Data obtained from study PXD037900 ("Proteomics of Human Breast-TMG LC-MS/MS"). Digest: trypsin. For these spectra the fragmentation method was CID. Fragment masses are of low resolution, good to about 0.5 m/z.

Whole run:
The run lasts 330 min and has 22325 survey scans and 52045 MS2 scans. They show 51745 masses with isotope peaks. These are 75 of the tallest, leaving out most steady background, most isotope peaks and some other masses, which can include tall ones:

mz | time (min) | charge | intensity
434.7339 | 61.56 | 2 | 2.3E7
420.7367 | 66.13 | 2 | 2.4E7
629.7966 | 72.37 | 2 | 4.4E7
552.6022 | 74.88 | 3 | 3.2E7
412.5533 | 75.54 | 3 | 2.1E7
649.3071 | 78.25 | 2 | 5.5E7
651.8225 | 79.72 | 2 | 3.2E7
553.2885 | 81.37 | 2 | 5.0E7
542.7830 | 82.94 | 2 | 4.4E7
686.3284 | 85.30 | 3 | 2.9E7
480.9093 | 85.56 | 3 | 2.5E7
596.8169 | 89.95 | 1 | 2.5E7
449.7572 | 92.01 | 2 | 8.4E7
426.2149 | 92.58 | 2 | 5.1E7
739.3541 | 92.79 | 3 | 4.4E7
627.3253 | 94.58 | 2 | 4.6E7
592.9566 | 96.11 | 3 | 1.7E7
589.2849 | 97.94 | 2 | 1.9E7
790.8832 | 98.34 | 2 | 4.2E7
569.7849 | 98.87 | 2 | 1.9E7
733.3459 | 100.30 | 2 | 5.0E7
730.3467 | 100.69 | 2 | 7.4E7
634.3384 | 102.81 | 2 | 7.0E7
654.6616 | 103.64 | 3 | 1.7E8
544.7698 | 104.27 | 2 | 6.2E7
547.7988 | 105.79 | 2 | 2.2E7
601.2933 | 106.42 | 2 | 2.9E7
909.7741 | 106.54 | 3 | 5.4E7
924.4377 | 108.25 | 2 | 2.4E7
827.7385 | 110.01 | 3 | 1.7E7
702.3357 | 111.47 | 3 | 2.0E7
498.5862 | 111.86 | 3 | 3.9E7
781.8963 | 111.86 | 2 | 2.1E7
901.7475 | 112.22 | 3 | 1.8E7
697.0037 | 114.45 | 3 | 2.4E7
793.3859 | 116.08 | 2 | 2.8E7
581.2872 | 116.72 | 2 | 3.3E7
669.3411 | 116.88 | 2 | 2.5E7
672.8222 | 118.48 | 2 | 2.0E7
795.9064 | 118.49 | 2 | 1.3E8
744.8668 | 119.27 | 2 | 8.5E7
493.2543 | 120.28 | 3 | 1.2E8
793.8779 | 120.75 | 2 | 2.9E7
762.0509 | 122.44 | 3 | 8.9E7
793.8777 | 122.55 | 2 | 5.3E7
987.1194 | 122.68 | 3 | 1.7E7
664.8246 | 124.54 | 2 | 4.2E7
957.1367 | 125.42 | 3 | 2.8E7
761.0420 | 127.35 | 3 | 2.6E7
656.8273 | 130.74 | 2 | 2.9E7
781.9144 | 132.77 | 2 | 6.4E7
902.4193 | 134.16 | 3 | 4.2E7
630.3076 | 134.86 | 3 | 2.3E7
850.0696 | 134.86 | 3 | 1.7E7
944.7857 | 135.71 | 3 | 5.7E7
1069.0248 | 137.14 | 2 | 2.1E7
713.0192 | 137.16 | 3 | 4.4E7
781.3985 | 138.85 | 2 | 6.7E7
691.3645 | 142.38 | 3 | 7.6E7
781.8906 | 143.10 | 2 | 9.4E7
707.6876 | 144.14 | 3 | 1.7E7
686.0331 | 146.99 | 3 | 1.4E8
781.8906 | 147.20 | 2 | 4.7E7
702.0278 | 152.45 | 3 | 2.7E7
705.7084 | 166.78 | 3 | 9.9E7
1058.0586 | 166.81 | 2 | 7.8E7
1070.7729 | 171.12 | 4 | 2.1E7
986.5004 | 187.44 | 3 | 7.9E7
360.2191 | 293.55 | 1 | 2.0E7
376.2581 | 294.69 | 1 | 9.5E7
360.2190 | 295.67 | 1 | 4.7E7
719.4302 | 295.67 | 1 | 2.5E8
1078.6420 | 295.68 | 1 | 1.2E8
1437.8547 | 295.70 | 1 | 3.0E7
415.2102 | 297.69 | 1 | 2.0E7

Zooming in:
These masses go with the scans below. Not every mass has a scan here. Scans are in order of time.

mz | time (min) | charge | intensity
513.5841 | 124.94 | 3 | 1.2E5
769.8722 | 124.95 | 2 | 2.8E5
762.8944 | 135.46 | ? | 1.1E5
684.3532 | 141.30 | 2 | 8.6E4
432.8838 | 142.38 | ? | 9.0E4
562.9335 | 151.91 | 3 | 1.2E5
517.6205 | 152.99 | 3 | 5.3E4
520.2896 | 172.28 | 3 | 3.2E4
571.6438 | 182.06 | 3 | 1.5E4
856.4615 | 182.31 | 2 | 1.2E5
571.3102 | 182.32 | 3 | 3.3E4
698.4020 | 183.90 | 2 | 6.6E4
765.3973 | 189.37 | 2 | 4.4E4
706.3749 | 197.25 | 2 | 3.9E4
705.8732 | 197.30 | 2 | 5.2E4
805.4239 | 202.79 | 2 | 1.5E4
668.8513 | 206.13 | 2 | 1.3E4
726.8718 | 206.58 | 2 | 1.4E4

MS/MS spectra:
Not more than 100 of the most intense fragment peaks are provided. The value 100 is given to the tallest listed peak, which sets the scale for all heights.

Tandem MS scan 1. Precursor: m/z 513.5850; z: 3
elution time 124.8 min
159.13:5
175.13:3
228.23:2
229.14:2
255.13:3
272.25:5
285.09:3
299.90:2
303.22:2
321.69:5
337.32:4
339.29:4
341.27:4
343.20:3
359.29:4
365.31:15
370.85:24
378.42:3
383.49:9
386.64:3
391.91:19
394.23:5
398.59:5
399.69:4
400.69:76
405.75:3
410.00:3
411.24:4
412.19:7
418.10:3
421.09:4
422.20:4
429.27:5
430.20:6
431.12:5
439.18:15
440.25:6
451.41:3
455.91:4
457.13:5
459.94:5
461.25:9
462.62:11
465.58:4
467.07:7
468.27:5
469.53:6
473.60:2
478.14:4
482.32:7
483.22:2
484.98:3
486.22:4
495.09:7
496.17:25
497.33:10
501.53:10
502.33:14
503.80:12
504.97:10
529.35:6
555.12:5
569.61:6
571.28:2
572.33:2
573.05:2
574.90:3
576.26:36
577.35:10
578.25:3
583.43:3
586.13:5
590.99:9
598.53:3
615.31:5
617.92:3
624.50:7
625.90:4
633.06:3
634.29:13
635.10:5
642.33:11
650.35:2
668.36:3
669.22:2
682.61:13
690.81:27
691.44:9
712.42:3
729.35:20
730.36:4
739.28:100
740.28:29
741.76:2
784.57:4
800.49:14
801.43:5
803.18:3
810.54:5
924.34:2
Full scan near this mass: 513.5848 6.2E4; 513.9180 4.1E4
Putative peptide: SALSAANNAYDSVQK (very strong, 99%)
What each peak is:
b2: 159.13
b3: 272.25
b4: 359.29
b8^2: 365.31
b9-H2O^2: 391.91
b9^2: 400.69
b5: 430.20
y4: 461.25
y8^2: 462.62
y5: 576.26
y5 13C: 577.35
y11^2: 590.99
b7: 615.31
y12^2: 634.29
y13^2: 690.81
b8: 729.35
b8 13C: 730.36
y6: 739.28
y6 13C: 740.28
b9: 800.49
b9 13C: 801.43
y7: 810.54

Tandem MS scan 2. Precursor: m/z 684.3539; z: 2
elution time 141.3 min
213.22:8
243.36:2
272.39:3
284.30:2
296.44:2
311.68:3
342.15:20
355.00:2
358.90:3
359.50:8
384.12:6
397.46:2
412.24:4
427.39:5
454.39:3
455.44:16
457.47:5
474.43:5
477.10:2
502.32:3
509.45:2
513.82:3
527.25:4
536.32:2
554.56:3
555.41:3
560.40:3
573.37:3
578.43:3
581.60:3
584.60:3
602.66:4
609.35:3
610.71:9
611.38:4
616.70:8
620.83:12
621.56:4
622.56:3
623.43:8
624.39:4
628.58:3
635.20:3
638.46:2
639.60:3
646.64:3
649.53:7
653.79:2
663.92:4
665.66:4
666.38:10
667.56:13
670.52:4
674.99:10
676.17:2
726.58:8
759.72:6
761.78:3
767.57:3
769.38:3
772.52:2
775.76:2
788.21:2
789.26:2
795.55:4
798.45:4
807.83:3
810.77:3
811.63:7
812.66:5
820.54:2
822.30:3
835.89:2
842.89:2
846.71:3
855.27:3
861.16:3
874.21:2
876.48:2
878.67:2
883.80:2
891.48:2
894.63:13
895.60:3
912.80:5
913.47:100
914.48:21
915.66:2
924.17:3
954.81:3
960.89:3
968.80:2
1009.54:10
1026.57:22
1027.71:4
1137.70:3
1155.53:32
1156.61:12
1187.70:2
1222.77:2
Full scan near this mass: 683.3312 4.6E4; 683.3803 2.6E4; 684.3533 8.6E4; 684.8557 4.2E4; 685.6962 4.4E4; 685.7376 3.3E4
Putative peptide: VIELPQDVDPDK (very strong, 99%)
What each peak is:
b2: 213.22
b3 or y3-NH3: 342.15
y3: 359.50
a4: 427.39
b4: 455.44
y5: 573.37
b7: 795.55
y7-H2O: 798.45
b8-H2O: 876.48
b8: 894.63
y8: 913.47
y8 13C: 914.48
b9: 1009.54
y9: 1026.57
y9 13C: 1027.71
y10: 1155.53
y10 13C: 1156.61

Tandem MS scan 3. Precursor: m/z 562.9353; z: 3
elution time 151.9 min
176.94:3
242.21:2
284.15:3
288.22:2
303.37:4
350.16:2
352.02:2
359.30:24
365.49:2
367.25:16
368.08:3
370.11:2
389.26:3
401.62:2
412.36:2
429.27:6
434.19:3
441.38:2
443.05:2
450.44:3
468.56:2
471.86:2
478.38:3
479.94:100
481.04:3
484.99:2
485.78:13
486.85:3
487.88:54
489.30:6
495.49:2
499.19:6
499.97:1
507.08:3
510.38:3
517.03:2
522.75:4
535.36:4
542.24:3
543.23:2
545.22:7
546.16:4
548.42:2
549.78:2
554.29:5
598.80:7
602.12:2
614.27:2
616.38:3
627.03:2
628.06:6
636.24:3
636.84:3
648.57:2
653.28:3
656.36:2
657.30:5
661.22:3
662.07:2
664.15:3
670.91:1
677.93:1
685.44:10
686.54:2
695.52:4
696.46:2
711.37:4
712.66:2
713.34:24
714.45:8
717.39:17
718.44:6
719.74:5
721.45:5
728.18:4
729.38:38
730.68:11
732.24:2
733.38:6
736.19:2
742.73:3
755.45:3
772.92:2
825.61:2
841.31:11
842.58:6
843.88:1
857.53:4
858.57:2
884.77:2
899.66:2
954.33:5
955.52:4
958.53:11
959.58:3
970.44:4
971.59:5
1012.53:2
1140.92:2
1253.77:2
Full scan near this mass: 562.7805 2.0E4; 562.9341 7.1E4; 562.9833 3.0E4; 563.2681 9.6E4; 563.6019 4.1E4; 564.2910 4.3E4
Putative peptide: GEMGP[+15.9949]AGIP[+15.9949]GAP[+15.9949]GLMGAR (weak, 55%); or GEM[+15.9949]GPAGIP[+15.9949]GAP[+15.9949]GLMGAR (very weak, 5%)
What each peak is (first sequence):
y7^2: 359.30
y4: 434.19
y10^2: 479.94
b11^2: 485.78
b7: 616.38
y15^2: 685.44
b8-H2O: 711.37
y7: 717.39
y7 13C: 718.44
b16^2: 721.45
b8: 729.38
y10: 958.53
y10 13C: 959.58
b11: 970.44

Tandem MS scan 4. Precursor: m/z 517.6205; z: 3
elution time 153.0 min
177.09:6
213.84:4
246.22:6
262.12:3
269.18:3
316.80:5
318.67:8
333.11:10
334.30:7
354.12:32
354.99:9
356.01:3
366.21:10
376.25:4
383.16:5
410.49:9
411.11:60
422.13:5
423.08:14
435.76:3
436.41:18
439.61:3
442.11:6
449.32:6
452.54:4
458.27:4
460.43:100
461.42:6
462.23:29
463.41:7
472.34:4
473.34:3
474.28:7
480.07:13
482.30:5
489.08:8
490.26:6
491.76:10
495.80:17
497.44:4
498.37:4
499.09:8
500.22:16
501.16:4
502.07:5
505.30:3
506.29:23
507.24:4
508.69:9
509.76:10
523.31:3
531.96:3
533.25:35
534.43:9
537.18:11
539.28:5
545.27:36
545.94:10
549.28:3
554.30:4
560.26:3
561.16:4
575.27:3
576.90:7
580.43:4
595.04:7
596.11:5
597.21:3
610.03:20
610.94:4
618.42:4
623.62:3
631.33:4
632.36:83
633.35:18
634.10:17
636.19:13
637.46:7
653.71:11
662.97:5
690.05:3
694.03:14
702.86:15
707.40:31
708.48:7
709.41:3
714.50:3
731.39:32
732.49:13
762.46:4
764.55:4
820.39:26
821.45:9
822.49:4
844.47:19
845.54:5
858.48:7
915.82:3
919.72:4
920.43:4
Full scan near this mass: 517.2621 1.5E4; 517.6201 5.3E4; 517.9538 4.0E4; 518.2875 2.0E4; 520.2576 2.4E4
Putative peptide: HVGDQVALVVAESVK (very strong, 99%)
What each peak is:
y2: 246.22
b6^2: 318.67
y3: 333.11
b7^2: 354.12
y7^2: 366.21
b8^2: 411.11
y8^2: 423.08
y9^2: 458.27
b9^2: 460.43
y4: 462.23
y4 13C: 463.41
b10^2: 509.76
y5: 533.25
y5 13C: 534.43
b5: 537.18
b11^2: 545.27
b12^2: 610.03
y6: 632.36
y6 13C: 633.35
b6: 636.19
b13^2: 653.71
b14-H2O^2: 694.03
b14^2: 702.86
y14^2 or b7: 707.40
y7: 731.39
y7 13C: 732.49
b8: 820.39
b8 13C: 821.45
y8: 844.47
y8 13C: 845.54

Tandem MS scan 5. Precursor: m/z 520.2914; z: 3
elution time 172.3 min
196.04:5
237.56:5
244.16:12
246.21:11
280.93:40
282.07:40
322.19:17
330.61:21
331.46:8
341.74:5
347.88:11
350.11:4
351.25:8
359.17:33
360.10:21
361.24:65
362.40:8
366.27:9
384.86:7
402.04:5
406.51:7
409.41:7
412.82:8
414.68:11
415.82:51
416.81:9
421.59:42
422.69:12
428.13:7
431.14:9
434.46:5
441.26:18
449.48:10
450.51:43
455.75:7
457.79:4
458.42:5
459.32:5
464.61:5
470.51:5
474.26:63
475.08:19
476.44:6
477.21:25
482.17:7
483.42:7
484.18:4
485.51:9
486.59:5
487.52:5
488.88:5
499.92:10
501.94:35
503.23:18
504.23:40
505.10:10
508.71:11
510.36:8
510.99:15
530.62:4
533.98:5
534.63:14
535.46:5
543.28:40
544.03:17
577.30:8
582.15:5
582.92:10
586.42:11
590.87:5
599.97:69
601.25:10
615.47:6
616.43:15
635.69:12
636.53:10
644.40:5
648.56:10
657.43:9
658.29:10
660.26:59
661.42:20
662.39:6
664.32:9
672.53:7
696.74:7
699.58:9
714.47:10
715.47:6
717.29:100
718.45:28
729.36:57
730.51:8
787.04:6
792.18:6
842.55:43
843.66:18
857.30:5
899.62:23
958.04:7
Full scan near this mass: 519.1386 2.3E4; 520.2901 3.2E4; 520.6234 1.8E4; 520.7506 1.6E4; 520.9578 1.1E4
Putative peptide: KVETTGLLGWIDAR (very strong, 99%)
What each peak is:
y2: 246.21
y6^2: 359.17
y3: 361.24
y3 13C: 362.40
y7^2: 415.82
b8^2: 421.59
b4-NH3 or b9-H2O^2: 441.26
b9^2: 450.51
b4: 458.42
y4: 474.26
y4 13C: 475.08
b10^2: 543.28
b11^2: 599.97
b6: 616.43
b12-H2O^2: 648.56
b12^2 or y12-H2O^2: 657.43
y5: 660.26
y5 13C: 661.42
y6: 717.29
y6 13C: 718.45
b7: 729.36
b7 13C: 730.51
b8: 842.55
b8 13C: 843.66
b9: 899.62

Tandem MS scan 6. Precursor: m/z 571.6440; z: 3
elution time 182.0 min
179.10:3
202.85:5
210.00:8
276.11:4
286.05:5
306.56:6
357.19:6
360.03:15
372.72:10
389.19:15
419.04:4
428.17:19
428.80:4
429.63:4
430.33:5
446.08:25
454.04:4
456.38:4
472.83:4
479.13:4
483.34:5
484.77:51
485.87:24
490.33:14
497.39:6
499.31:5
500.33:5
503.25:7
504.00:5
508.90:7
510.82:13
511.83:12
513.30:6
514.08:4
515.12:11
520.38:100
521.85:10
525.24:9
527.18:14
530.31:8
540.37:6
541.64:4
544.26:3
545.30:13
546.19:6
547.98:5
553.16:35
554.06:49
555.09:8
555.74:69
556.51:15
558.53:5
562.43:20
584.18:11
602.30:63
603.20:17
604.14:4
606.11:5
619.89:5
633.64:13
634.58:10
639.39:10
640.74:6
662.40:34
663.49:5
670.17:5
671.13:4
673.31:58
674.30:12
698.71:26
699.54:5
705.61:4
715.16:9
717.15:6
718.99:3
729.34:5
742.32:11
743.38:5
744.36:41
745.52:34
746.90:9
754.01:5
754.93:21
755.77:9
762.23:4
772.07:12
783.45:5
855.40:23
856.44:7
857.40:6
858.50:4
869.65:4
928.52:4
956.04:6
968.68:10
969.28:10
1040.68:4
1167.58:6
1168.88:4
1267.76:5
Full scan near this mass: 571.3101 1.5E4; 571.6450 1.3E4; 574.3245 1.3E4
Putative peptide: LGQDGEAALLAAGVGLEK at M+1 (very strong, 99%)
What each peak is:
y2: 276.11
y8^2: 372.72
y3: 389.19
b9^2 or y4-H2O: 428.17
y4: 446.08
b10^2: 484.77
b11^2: 520.38
y5-H2O: 527.18
y5: 545.30
y5 13C: 546.19
b12^2: 555.74
b13^2: 584.18
y6: 602.30
y6 13C: 603.20
b14^2: 633.64
b15^2: 662.40
y7: 673.31
y7 13C: 674.30
b16^2: 718.99
b8: 742.32
b8 13C: 743.38
y8: 744.36
b17^2: 783.45
b9: 855.40
b9 13C: 856.44
b13: 1167.58

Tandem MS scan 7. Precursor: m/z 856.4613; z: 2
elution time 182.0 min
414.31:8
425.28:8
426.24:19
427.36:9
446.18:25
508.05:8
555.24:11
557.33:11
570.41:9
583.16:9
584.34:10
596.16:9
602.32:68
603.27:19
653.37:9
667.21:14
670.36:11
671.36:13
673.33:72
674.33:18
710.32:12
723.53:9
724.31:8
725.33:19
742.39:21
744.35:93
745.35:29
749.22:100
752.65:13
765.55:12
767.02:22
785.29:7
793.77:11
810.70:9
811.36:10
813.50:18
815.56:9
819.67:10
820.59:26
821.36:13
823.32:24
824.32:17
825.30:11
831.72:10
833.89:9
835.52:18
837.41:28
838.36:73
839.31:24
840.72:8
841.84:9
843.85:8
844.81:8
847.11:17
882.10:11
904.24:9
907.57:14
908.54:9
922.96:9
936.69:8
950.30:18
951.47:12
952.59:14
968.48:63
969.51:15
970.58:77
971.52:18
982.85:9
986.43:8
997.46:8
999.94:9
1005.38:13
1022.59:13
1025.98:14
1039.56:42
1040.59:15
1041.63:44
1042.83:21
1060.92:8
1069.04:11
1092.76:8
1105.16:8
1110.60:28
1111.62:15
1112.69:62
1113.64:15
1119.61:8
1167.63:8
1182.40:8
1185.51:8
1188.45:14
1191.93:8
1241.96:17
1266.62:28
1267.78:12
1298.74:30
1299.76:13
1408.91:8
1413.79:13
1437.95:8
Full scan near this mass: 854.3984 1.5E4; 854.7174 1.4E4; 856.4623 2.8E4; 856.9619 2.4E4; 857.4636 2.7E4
Putative peptide: LGQDGEAALLAAGVGLEK (very strong, 99%)
What each peak is:
b4: 414.31
y4: 446.18
b6-NH3: 583.16
y6-H2O: 584.34
y6: 602.32
y6 13C: 603.27
b7-H2O: 653.37
b7: 671.36
y7: 673.33
y7 13C: 674.33
b8-NH3: 725.33
b8: 742.39
y8: 744.35
y8 13C: 745.35
b9-H2O: 837.41
b9-NH3: 838.36
b9-NH3 13C: 839.31
y10-H2O: 952.59
b10: 968.48
b10 13C: 969.51
y10: 970.58
y10 13C: 971.52
b11: 1039.56
b11 13C: 1040.59
y11: 1041.63
y11 13C: 1042.83
b12: 1110.60
b12 13C: 1111.62
y12: 1112.69
y12 13C: 1113.64
b13: 1167.63
b14: 1266.62
b14 13C: 1267.78
y14: 1298.74
y14 13C: 1299.76
a16: 1408.91
y15: 1413.79

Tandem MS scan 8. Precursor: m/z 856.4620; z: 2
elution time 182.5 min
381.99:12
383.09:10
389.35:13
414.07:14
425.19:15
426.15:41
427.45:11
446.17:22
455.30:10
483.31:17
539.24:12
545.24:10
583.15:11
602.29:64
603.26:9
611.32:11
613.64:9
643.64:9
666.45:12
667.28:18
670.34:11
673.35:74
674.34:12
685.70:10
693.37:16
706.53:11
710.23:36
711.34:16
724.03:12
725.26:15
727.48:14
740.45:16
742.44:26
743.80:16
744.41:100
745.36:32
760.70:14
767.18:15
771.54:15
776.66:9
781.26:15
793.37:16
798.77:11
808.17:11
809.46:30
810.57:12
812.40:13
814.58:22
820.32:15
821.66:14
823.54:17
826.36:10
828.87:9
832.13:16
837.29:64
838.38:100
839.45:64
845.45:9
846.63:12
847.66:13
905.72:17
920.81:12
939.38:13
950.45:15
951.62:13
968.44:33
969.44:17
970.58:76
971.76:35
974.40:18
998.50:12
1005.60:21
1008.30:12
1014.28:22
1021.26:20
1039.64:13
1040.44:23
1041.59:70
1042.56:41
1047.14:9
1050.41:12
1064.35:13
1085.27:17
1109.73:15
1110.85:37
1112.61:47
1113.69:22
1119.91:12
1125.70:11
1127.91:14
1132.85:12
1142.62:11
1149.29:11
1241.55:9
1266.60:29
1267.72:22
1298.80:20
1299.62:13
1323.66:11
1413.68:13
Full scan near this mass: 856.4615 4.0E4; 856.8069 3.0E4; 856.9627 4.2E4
The same precursor as scan 7 and at about the same time. Recurring here: that scan's y6, y7, y8, y10, y11, y12, y14 and y15.
Putative peptide: LGQDGEAALLAAGVGLEK (very strong, 99%)
What each peak is:
y3: 389.35
b4: 414.07
y4: 446.17
y5: 545.24
b6-NH3: 583.15
y6: 602.29
y6 13C: 603.26
y7: 673.35
y7 13C: 674.34
b8-NH3: 725.26
b8: 742.44
y8: 744.41
y8 13C: 745.36
y16^2: 771.54
b9-NH3: 838.38
b9-NH3 13C: 839.45
parent-H2O^2: 847.66
b10-H2O: 950.45
b10: 968.44
b10 13C: 969.44
y10: 970.58
y10 13C: 971.76
y11: 1041.59
y11 13C: 1042.56
y12: 1112.61
y12 13C: 1113.69
y13: 1241.55
b14: 1266.60
b14 13C: 1267.72
y14: 1298.80
y14 13C: 1299.62
b15: 1323.66
y15: 1413.68

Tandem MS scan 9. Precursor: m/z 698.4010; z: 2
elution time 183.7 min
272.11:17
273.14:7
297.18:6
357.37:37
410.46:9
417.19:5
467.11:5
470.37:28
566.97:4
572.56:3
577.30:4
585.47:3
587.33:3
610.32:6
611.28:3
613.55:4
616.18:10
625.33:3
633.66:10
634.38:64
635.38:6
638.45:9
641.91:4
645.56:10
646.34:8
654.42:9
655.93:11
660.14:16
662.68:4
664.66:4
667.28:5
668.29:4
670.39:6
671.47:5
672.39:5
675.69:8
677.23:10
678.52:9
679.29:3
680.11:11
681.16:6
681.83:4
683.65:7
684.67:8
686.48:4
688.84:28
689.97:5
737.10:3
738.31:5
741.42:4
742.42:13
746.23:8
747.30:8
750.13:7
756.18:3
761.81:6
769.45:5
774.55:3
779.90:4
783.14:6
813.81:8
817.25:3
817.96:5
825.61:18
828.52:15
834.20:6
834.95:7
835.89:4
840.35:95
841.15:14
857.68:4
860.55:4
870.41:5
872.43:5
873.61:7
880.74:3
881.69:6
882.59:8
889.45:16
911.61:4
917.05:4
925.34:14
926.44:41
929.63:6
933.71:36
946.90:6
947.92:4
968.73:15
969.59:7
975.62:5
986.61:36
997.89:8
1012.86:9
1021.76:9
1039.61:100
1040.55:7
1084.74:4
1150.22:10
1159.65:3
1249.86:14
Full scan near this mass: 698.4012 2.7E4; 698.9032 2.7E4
Putative peptide: GAPAIGGMSALIPIK (very strong, 99%)
What each peak is:
b4: 297.18
y3: 357.37
y4: 470.37
y13^2: 634.38
y6: 654.42
b9: 742.42
y9-H2O: 911.61
b11: 926.44
y9: 929.63
y10: 986.61
b12: 1039.61
b12 13C: 1040.55
b14 or y13-H2O: 1249.86

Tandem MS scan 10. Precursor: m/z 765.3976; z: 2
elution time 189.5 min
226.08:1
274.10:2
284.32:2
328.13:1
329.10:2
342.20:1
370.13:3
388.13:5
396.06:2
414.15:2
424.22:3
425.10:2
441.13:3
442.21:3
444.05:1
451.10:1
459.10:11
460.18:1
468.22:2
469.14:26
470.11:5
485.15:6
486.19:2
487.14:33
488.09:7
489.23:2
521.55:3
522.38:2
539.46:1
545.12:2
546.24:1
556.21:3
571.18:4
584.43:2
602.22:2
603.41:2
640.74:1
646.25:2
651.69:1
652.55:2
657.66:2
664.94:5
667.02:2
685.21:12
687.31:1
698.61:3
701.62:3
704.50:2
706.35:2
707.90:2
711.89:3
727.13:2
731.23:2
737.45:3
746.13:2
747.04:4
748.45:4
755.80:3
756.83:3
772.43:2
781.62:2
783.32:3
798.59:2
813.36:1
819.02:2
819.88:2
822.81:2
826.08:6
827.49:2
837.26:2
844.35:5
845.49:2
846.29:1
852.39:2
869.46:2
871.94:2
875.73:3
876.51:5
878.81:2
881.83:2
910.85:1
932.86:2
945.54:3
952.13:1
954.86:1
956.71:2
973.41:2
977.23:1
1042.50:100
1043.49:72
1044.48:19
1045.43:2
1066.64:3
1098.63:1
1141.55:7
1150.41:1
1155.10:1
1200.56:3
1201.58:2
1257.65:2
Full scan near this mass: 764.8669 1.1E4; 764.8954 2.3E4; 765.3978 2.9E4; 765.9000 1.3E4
Putative peptide: GGSWVPFIEAGVGPR at M+1 (very strong, 99%)
What each peak is:
y3: 329.10
b4-H2O: 370.13
b4: 388.13
a5: 459.10
y5-NH3: 468.22
b5-H2O: 469.14
y5: 485.15
y5 13C: 486.19
b5: 487.14
b5 13C: 488.09
y7: 685.21
y13^2: 707.90
parent-H2O^2: 755.80
b8: 844.35
b8 13C: 845.49
y9: 945.54
b9: 973.41
y10: 1042.50
y10 13C: 1043.49
b10: 1044.48
b10 13C: 1045.43
y11: 1141.55
b12: 1200.56
b12 13C: 1201.58
b13: 1257.65

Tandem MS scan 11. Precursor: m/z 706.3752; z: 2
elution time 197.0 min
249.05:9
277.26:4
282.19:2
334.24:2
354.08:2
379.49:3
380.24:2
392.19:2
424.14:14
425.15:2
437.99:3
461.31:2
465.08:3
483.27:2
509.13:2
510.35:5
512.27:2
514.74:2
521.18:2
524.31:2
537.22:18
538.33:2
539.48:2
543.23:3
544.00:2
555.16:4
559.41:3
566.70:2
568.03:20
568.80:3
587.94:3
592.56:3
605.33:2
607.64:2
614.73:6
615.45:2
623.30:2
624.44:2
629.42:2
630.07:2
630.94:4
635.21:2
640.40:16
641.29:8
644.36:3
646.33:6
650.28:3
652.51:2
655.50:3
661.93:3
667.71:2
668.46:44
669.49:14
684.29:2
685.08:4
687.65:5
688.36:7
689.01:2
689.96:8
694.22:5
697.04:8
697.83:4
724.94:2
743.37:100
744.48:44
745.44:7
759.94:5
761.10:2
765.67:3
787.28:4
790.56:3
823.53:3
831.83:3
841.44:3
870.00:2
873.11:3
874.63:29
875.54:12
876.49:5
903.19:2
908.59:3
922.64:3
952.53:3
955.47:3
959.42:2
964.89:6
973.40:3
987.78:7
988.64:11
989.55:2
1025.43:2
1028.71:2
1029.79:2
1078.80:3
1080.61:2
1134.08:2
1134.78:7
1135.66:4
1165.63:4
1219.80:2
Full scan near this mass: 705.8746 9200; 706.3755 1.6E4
Putative peptide: LYFLMPDVVSAR at M+1 (very strong, 99%)
What each peak is:
a2: 249.05
b2: 277.26
b3: 424.14
b3 13C: 425.15
b4: 537.22
b4 13C: 538.33
y10^2: 568.03
a5: 640.40
y6: 646.33
b5-H2O: 650.28
b5: 668.46
b5 13C: 669.49
y7: 743.37
y7 13C: 744.48
y8: 874.63
y8 13C: 875.54
y10: 1134.78
y10 13C: 1135.66
b10: 1165.63

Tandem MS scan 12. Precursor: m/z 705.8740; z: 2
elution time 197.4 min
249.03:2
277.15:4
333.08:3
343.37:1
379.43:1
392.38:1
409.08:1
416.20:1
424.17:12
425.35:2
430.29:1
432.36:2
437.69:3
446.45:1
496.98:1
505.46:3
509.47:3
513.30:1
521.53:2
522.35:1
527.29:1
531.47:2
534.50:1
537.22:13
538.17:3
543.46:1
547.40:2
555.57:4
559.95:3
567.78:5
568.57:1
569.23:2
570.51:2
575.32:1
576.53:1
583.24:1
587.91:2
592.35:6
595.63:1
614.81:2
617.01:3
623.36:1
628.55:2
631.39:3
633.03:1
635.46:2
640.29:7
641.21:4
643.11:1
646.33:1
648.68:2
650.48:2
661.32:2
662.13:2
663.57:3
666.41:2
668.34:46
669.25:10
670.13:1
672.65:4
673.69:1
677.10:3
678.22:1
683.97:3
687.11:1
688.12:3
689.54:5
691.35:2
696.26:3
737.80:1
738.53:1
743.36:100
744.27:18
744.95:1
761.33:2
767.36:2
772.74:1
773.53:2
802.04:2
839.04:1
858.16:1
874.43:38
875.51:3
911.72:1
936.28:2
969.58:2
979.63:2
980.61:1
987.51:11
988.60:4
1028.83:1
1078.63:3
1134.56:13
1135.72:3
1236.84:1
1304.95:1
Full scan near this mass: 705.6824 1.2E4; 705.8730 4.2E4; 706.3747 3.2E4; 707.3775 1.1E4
Putative peptide: LYFLMPDVVSAR (very strong, 99%)
What each peak is:
b2: 277.15
y3: 333.08
b3: 424.17
b3 13C: 425.35
y8^2: 437.69
b4: 537.22
b4 13C: 538.17
y10^2: 567.78
a5: 640.29
b5: 668.34
b5 13C: 669.25
y7: 743.36
y7 13C: 744.27
y8: 874.43
y8 13C: 875.51
y9-H2O: 969.58
y9: 987.51
y9 13C: 988.60
b9: 1078.63
y10: 1134.56
y10 13C: 1135.72

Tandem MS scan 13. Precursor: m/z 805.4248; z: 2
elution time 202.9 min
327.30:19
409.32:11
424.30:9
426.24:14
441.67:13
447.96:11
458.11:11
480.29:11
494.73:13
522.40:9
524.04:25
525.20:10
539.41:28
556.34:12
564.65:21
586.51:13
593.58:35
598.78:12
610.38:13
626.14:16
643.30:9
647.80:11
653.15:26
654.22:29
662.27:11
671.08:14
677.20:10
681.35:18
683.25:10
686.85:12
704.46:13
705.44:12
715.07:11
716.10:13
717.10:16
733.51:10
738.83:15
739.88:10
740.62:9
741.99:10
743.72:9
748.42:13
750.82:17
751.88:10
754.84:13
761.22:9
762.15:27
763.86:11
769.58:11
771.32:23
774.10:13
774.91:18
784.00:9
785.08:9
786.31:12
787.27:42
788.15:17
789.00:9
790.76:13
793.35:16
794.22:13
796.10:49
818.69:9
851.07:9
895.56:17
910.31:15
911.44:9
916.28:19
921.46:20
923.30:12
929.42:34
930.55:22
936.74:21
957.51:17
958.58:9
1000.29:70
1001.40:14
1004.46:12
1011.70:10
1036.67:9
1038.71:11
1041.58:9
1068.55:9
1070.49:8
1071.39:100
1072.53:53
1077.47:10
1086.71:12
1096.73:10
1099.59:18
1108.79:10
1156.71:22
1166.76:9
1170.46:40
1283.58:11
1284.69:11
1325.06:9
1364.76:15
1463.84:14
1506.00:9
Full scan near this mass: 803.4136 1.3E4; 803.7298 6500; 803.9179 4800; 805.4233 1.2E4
Putative peptide: LNVLVAAEFEDYVK (very strong, 99%)
What each peak is:
b3: 327.30
y3: 409.32
y4: 524.04
y4 13C: 525.20
b5: 539.41
b6: 610.38
y5: 653.15
b7: 681.35
b8-NH3: 793.35
parent-H2O^2: 796.10
y7: 929.42
y7 13C: 930.55
b9: 957.51
b9 13C: 958.58
y8: 1000.29
y8 13C: 1001.40
b10-H2O: 1068.55
y9: 1071.39
y9 13C: 1072.53
y10: 1170.46
y11: 1283.58
b13: 1463.84

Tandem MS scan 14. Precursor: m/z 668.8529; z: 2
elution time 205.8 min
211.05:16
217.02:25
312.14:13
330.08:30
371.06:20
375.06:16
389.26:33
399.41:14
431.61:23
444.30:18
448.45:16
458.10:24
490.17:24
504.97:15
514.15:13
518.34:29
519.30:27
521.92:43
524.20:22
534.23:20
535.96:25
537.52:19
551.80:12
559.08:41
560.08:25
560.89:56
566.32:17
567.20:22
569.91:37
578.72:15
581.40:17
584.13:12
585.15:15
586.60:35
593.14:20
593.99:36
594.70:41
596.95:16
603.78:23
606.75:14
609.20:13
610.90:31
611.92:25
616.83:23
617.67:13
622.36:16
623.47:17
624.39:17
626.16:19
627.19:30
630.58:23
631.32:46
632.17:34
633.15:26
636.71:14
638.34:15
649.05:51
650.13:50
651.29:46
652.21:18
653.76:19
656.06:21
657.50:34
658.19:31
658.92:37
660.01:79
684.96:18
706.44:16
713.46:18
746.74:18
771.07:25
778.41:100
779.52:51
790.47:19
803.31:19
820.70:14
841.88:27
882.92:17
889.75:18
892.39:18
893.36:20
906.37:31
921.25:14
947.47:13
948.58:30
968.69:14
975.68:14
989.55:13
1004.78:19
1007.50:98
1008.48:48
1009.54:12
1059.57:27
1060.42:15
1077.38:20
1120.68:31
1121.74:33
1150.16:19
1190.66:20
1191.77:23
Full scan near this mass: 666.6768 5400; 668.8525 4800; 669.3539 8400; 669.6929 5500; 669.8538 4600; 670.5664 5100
Putative peptide: SEITQFLEELK (very strong, 99%)
What each peak is:
b2: 217.02
b3-H2O: 312.14
b3: 330.08
y3: 389.26
y4: 518.34
b5: 559.08
y9^2: 560.89
y5: 631.32
parent-H2O^2: 660.01
b6: 706.44
y6: 778.41
y6 13C: 779.52
y7: 906.37
b8: 948.58
y8: 1007.50
y8 13C: 1008.48
b9: 1077.38
y9: 1120.68
b10: 1190.66

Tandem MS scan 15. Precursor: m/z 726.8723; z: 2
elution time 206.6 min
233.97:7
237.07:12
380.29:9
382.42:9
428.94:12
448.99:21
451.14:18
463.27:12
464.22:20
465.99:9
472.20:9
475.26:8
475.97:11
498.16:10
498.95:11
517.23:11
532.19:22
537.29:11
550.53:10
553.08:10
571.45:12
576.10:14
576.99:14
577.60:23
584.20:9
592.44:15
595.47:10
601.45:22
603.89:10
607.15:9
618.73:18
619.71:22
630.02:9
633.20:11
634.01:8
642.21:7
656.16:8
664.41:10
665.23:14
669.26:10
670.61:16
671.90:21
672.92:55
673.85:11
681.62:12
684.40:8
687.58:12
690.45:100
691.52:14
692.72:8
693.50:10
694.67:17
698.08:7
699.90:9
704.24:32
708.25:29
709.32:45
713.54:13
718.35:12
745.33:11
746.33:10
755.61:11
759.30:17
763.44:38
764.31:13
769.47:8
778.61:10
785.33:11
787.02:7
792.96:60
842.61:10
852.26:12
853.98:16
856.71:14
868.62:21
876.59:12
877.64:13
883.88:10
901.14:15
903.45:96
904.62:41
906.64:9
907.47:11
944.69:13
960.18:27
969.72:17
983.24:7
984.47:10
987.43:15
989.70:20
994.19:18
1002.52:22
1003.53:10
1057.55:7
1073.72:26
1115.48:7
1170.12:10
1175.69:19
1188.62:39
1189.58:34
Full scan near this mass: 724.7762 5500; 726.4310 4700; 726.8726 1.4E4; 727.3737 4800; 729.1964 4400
Putative peptide: TYDAVNVIIDAMK (very strong, 99%)
What each peak is:
a2: 237.07
b3: 380.29
b4: 451.14
y4: 464.22
b5-H2O: 532.19
b6: 664.41
y6: 690.45
y6 13C: 691.52
b7-H2O: 745.33
b7: 763.44
b7 13C: 764.31
b8: 876.59
y8: 903.45
y8 13C: 904.62
b9: 989.70
y9: 1002.52
y9 13C: 1003.53
y10: 1073.72
b11: 1175.69
y11: 1188.62
y11 13C: 1189.58

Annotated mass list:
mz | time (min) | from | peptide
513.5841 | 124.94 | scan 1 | SALSAANNAYDSVQK
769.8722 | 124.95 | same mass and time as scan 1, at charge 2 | SALSAANNAYDSVQK
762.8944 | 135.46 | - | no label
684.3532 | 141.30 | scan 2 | VIELPQDVDPDK
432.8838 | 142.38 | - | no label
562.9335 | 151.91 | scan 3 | GEMGP[+15.9949]AGIP[+15.9949]GAP[+15.9949]GLMGAR (uncertain)
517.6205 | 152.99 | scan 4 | HVGDQVALVVAESVK
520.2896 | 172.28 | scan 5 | KVETTGLLGWIDAR
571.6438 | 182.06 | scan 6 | LGQDGEAALLAAGVGLEK at M+1
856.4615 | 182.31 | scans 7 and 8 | LGQDGEAALLAAGVGLEK
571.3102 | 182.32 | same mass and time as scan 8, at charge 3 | LGQDGEAALLAAGVGLEK
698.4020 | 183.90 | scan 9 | GAPAIGGMSALIPIK
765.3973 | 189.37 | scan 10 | GGSWVPFIEAGVGPR at M+1
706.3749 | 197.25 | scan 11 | LYFLMPDVVSAR at M+1
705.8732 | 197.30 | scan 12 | LYFLMPDVVSAR
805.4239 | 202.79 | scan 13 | LNVLVAAEFEDYVK
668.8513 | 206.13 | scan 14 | SEITQFLEELK
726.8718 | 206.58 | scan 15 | TYDAVNVIIDAMK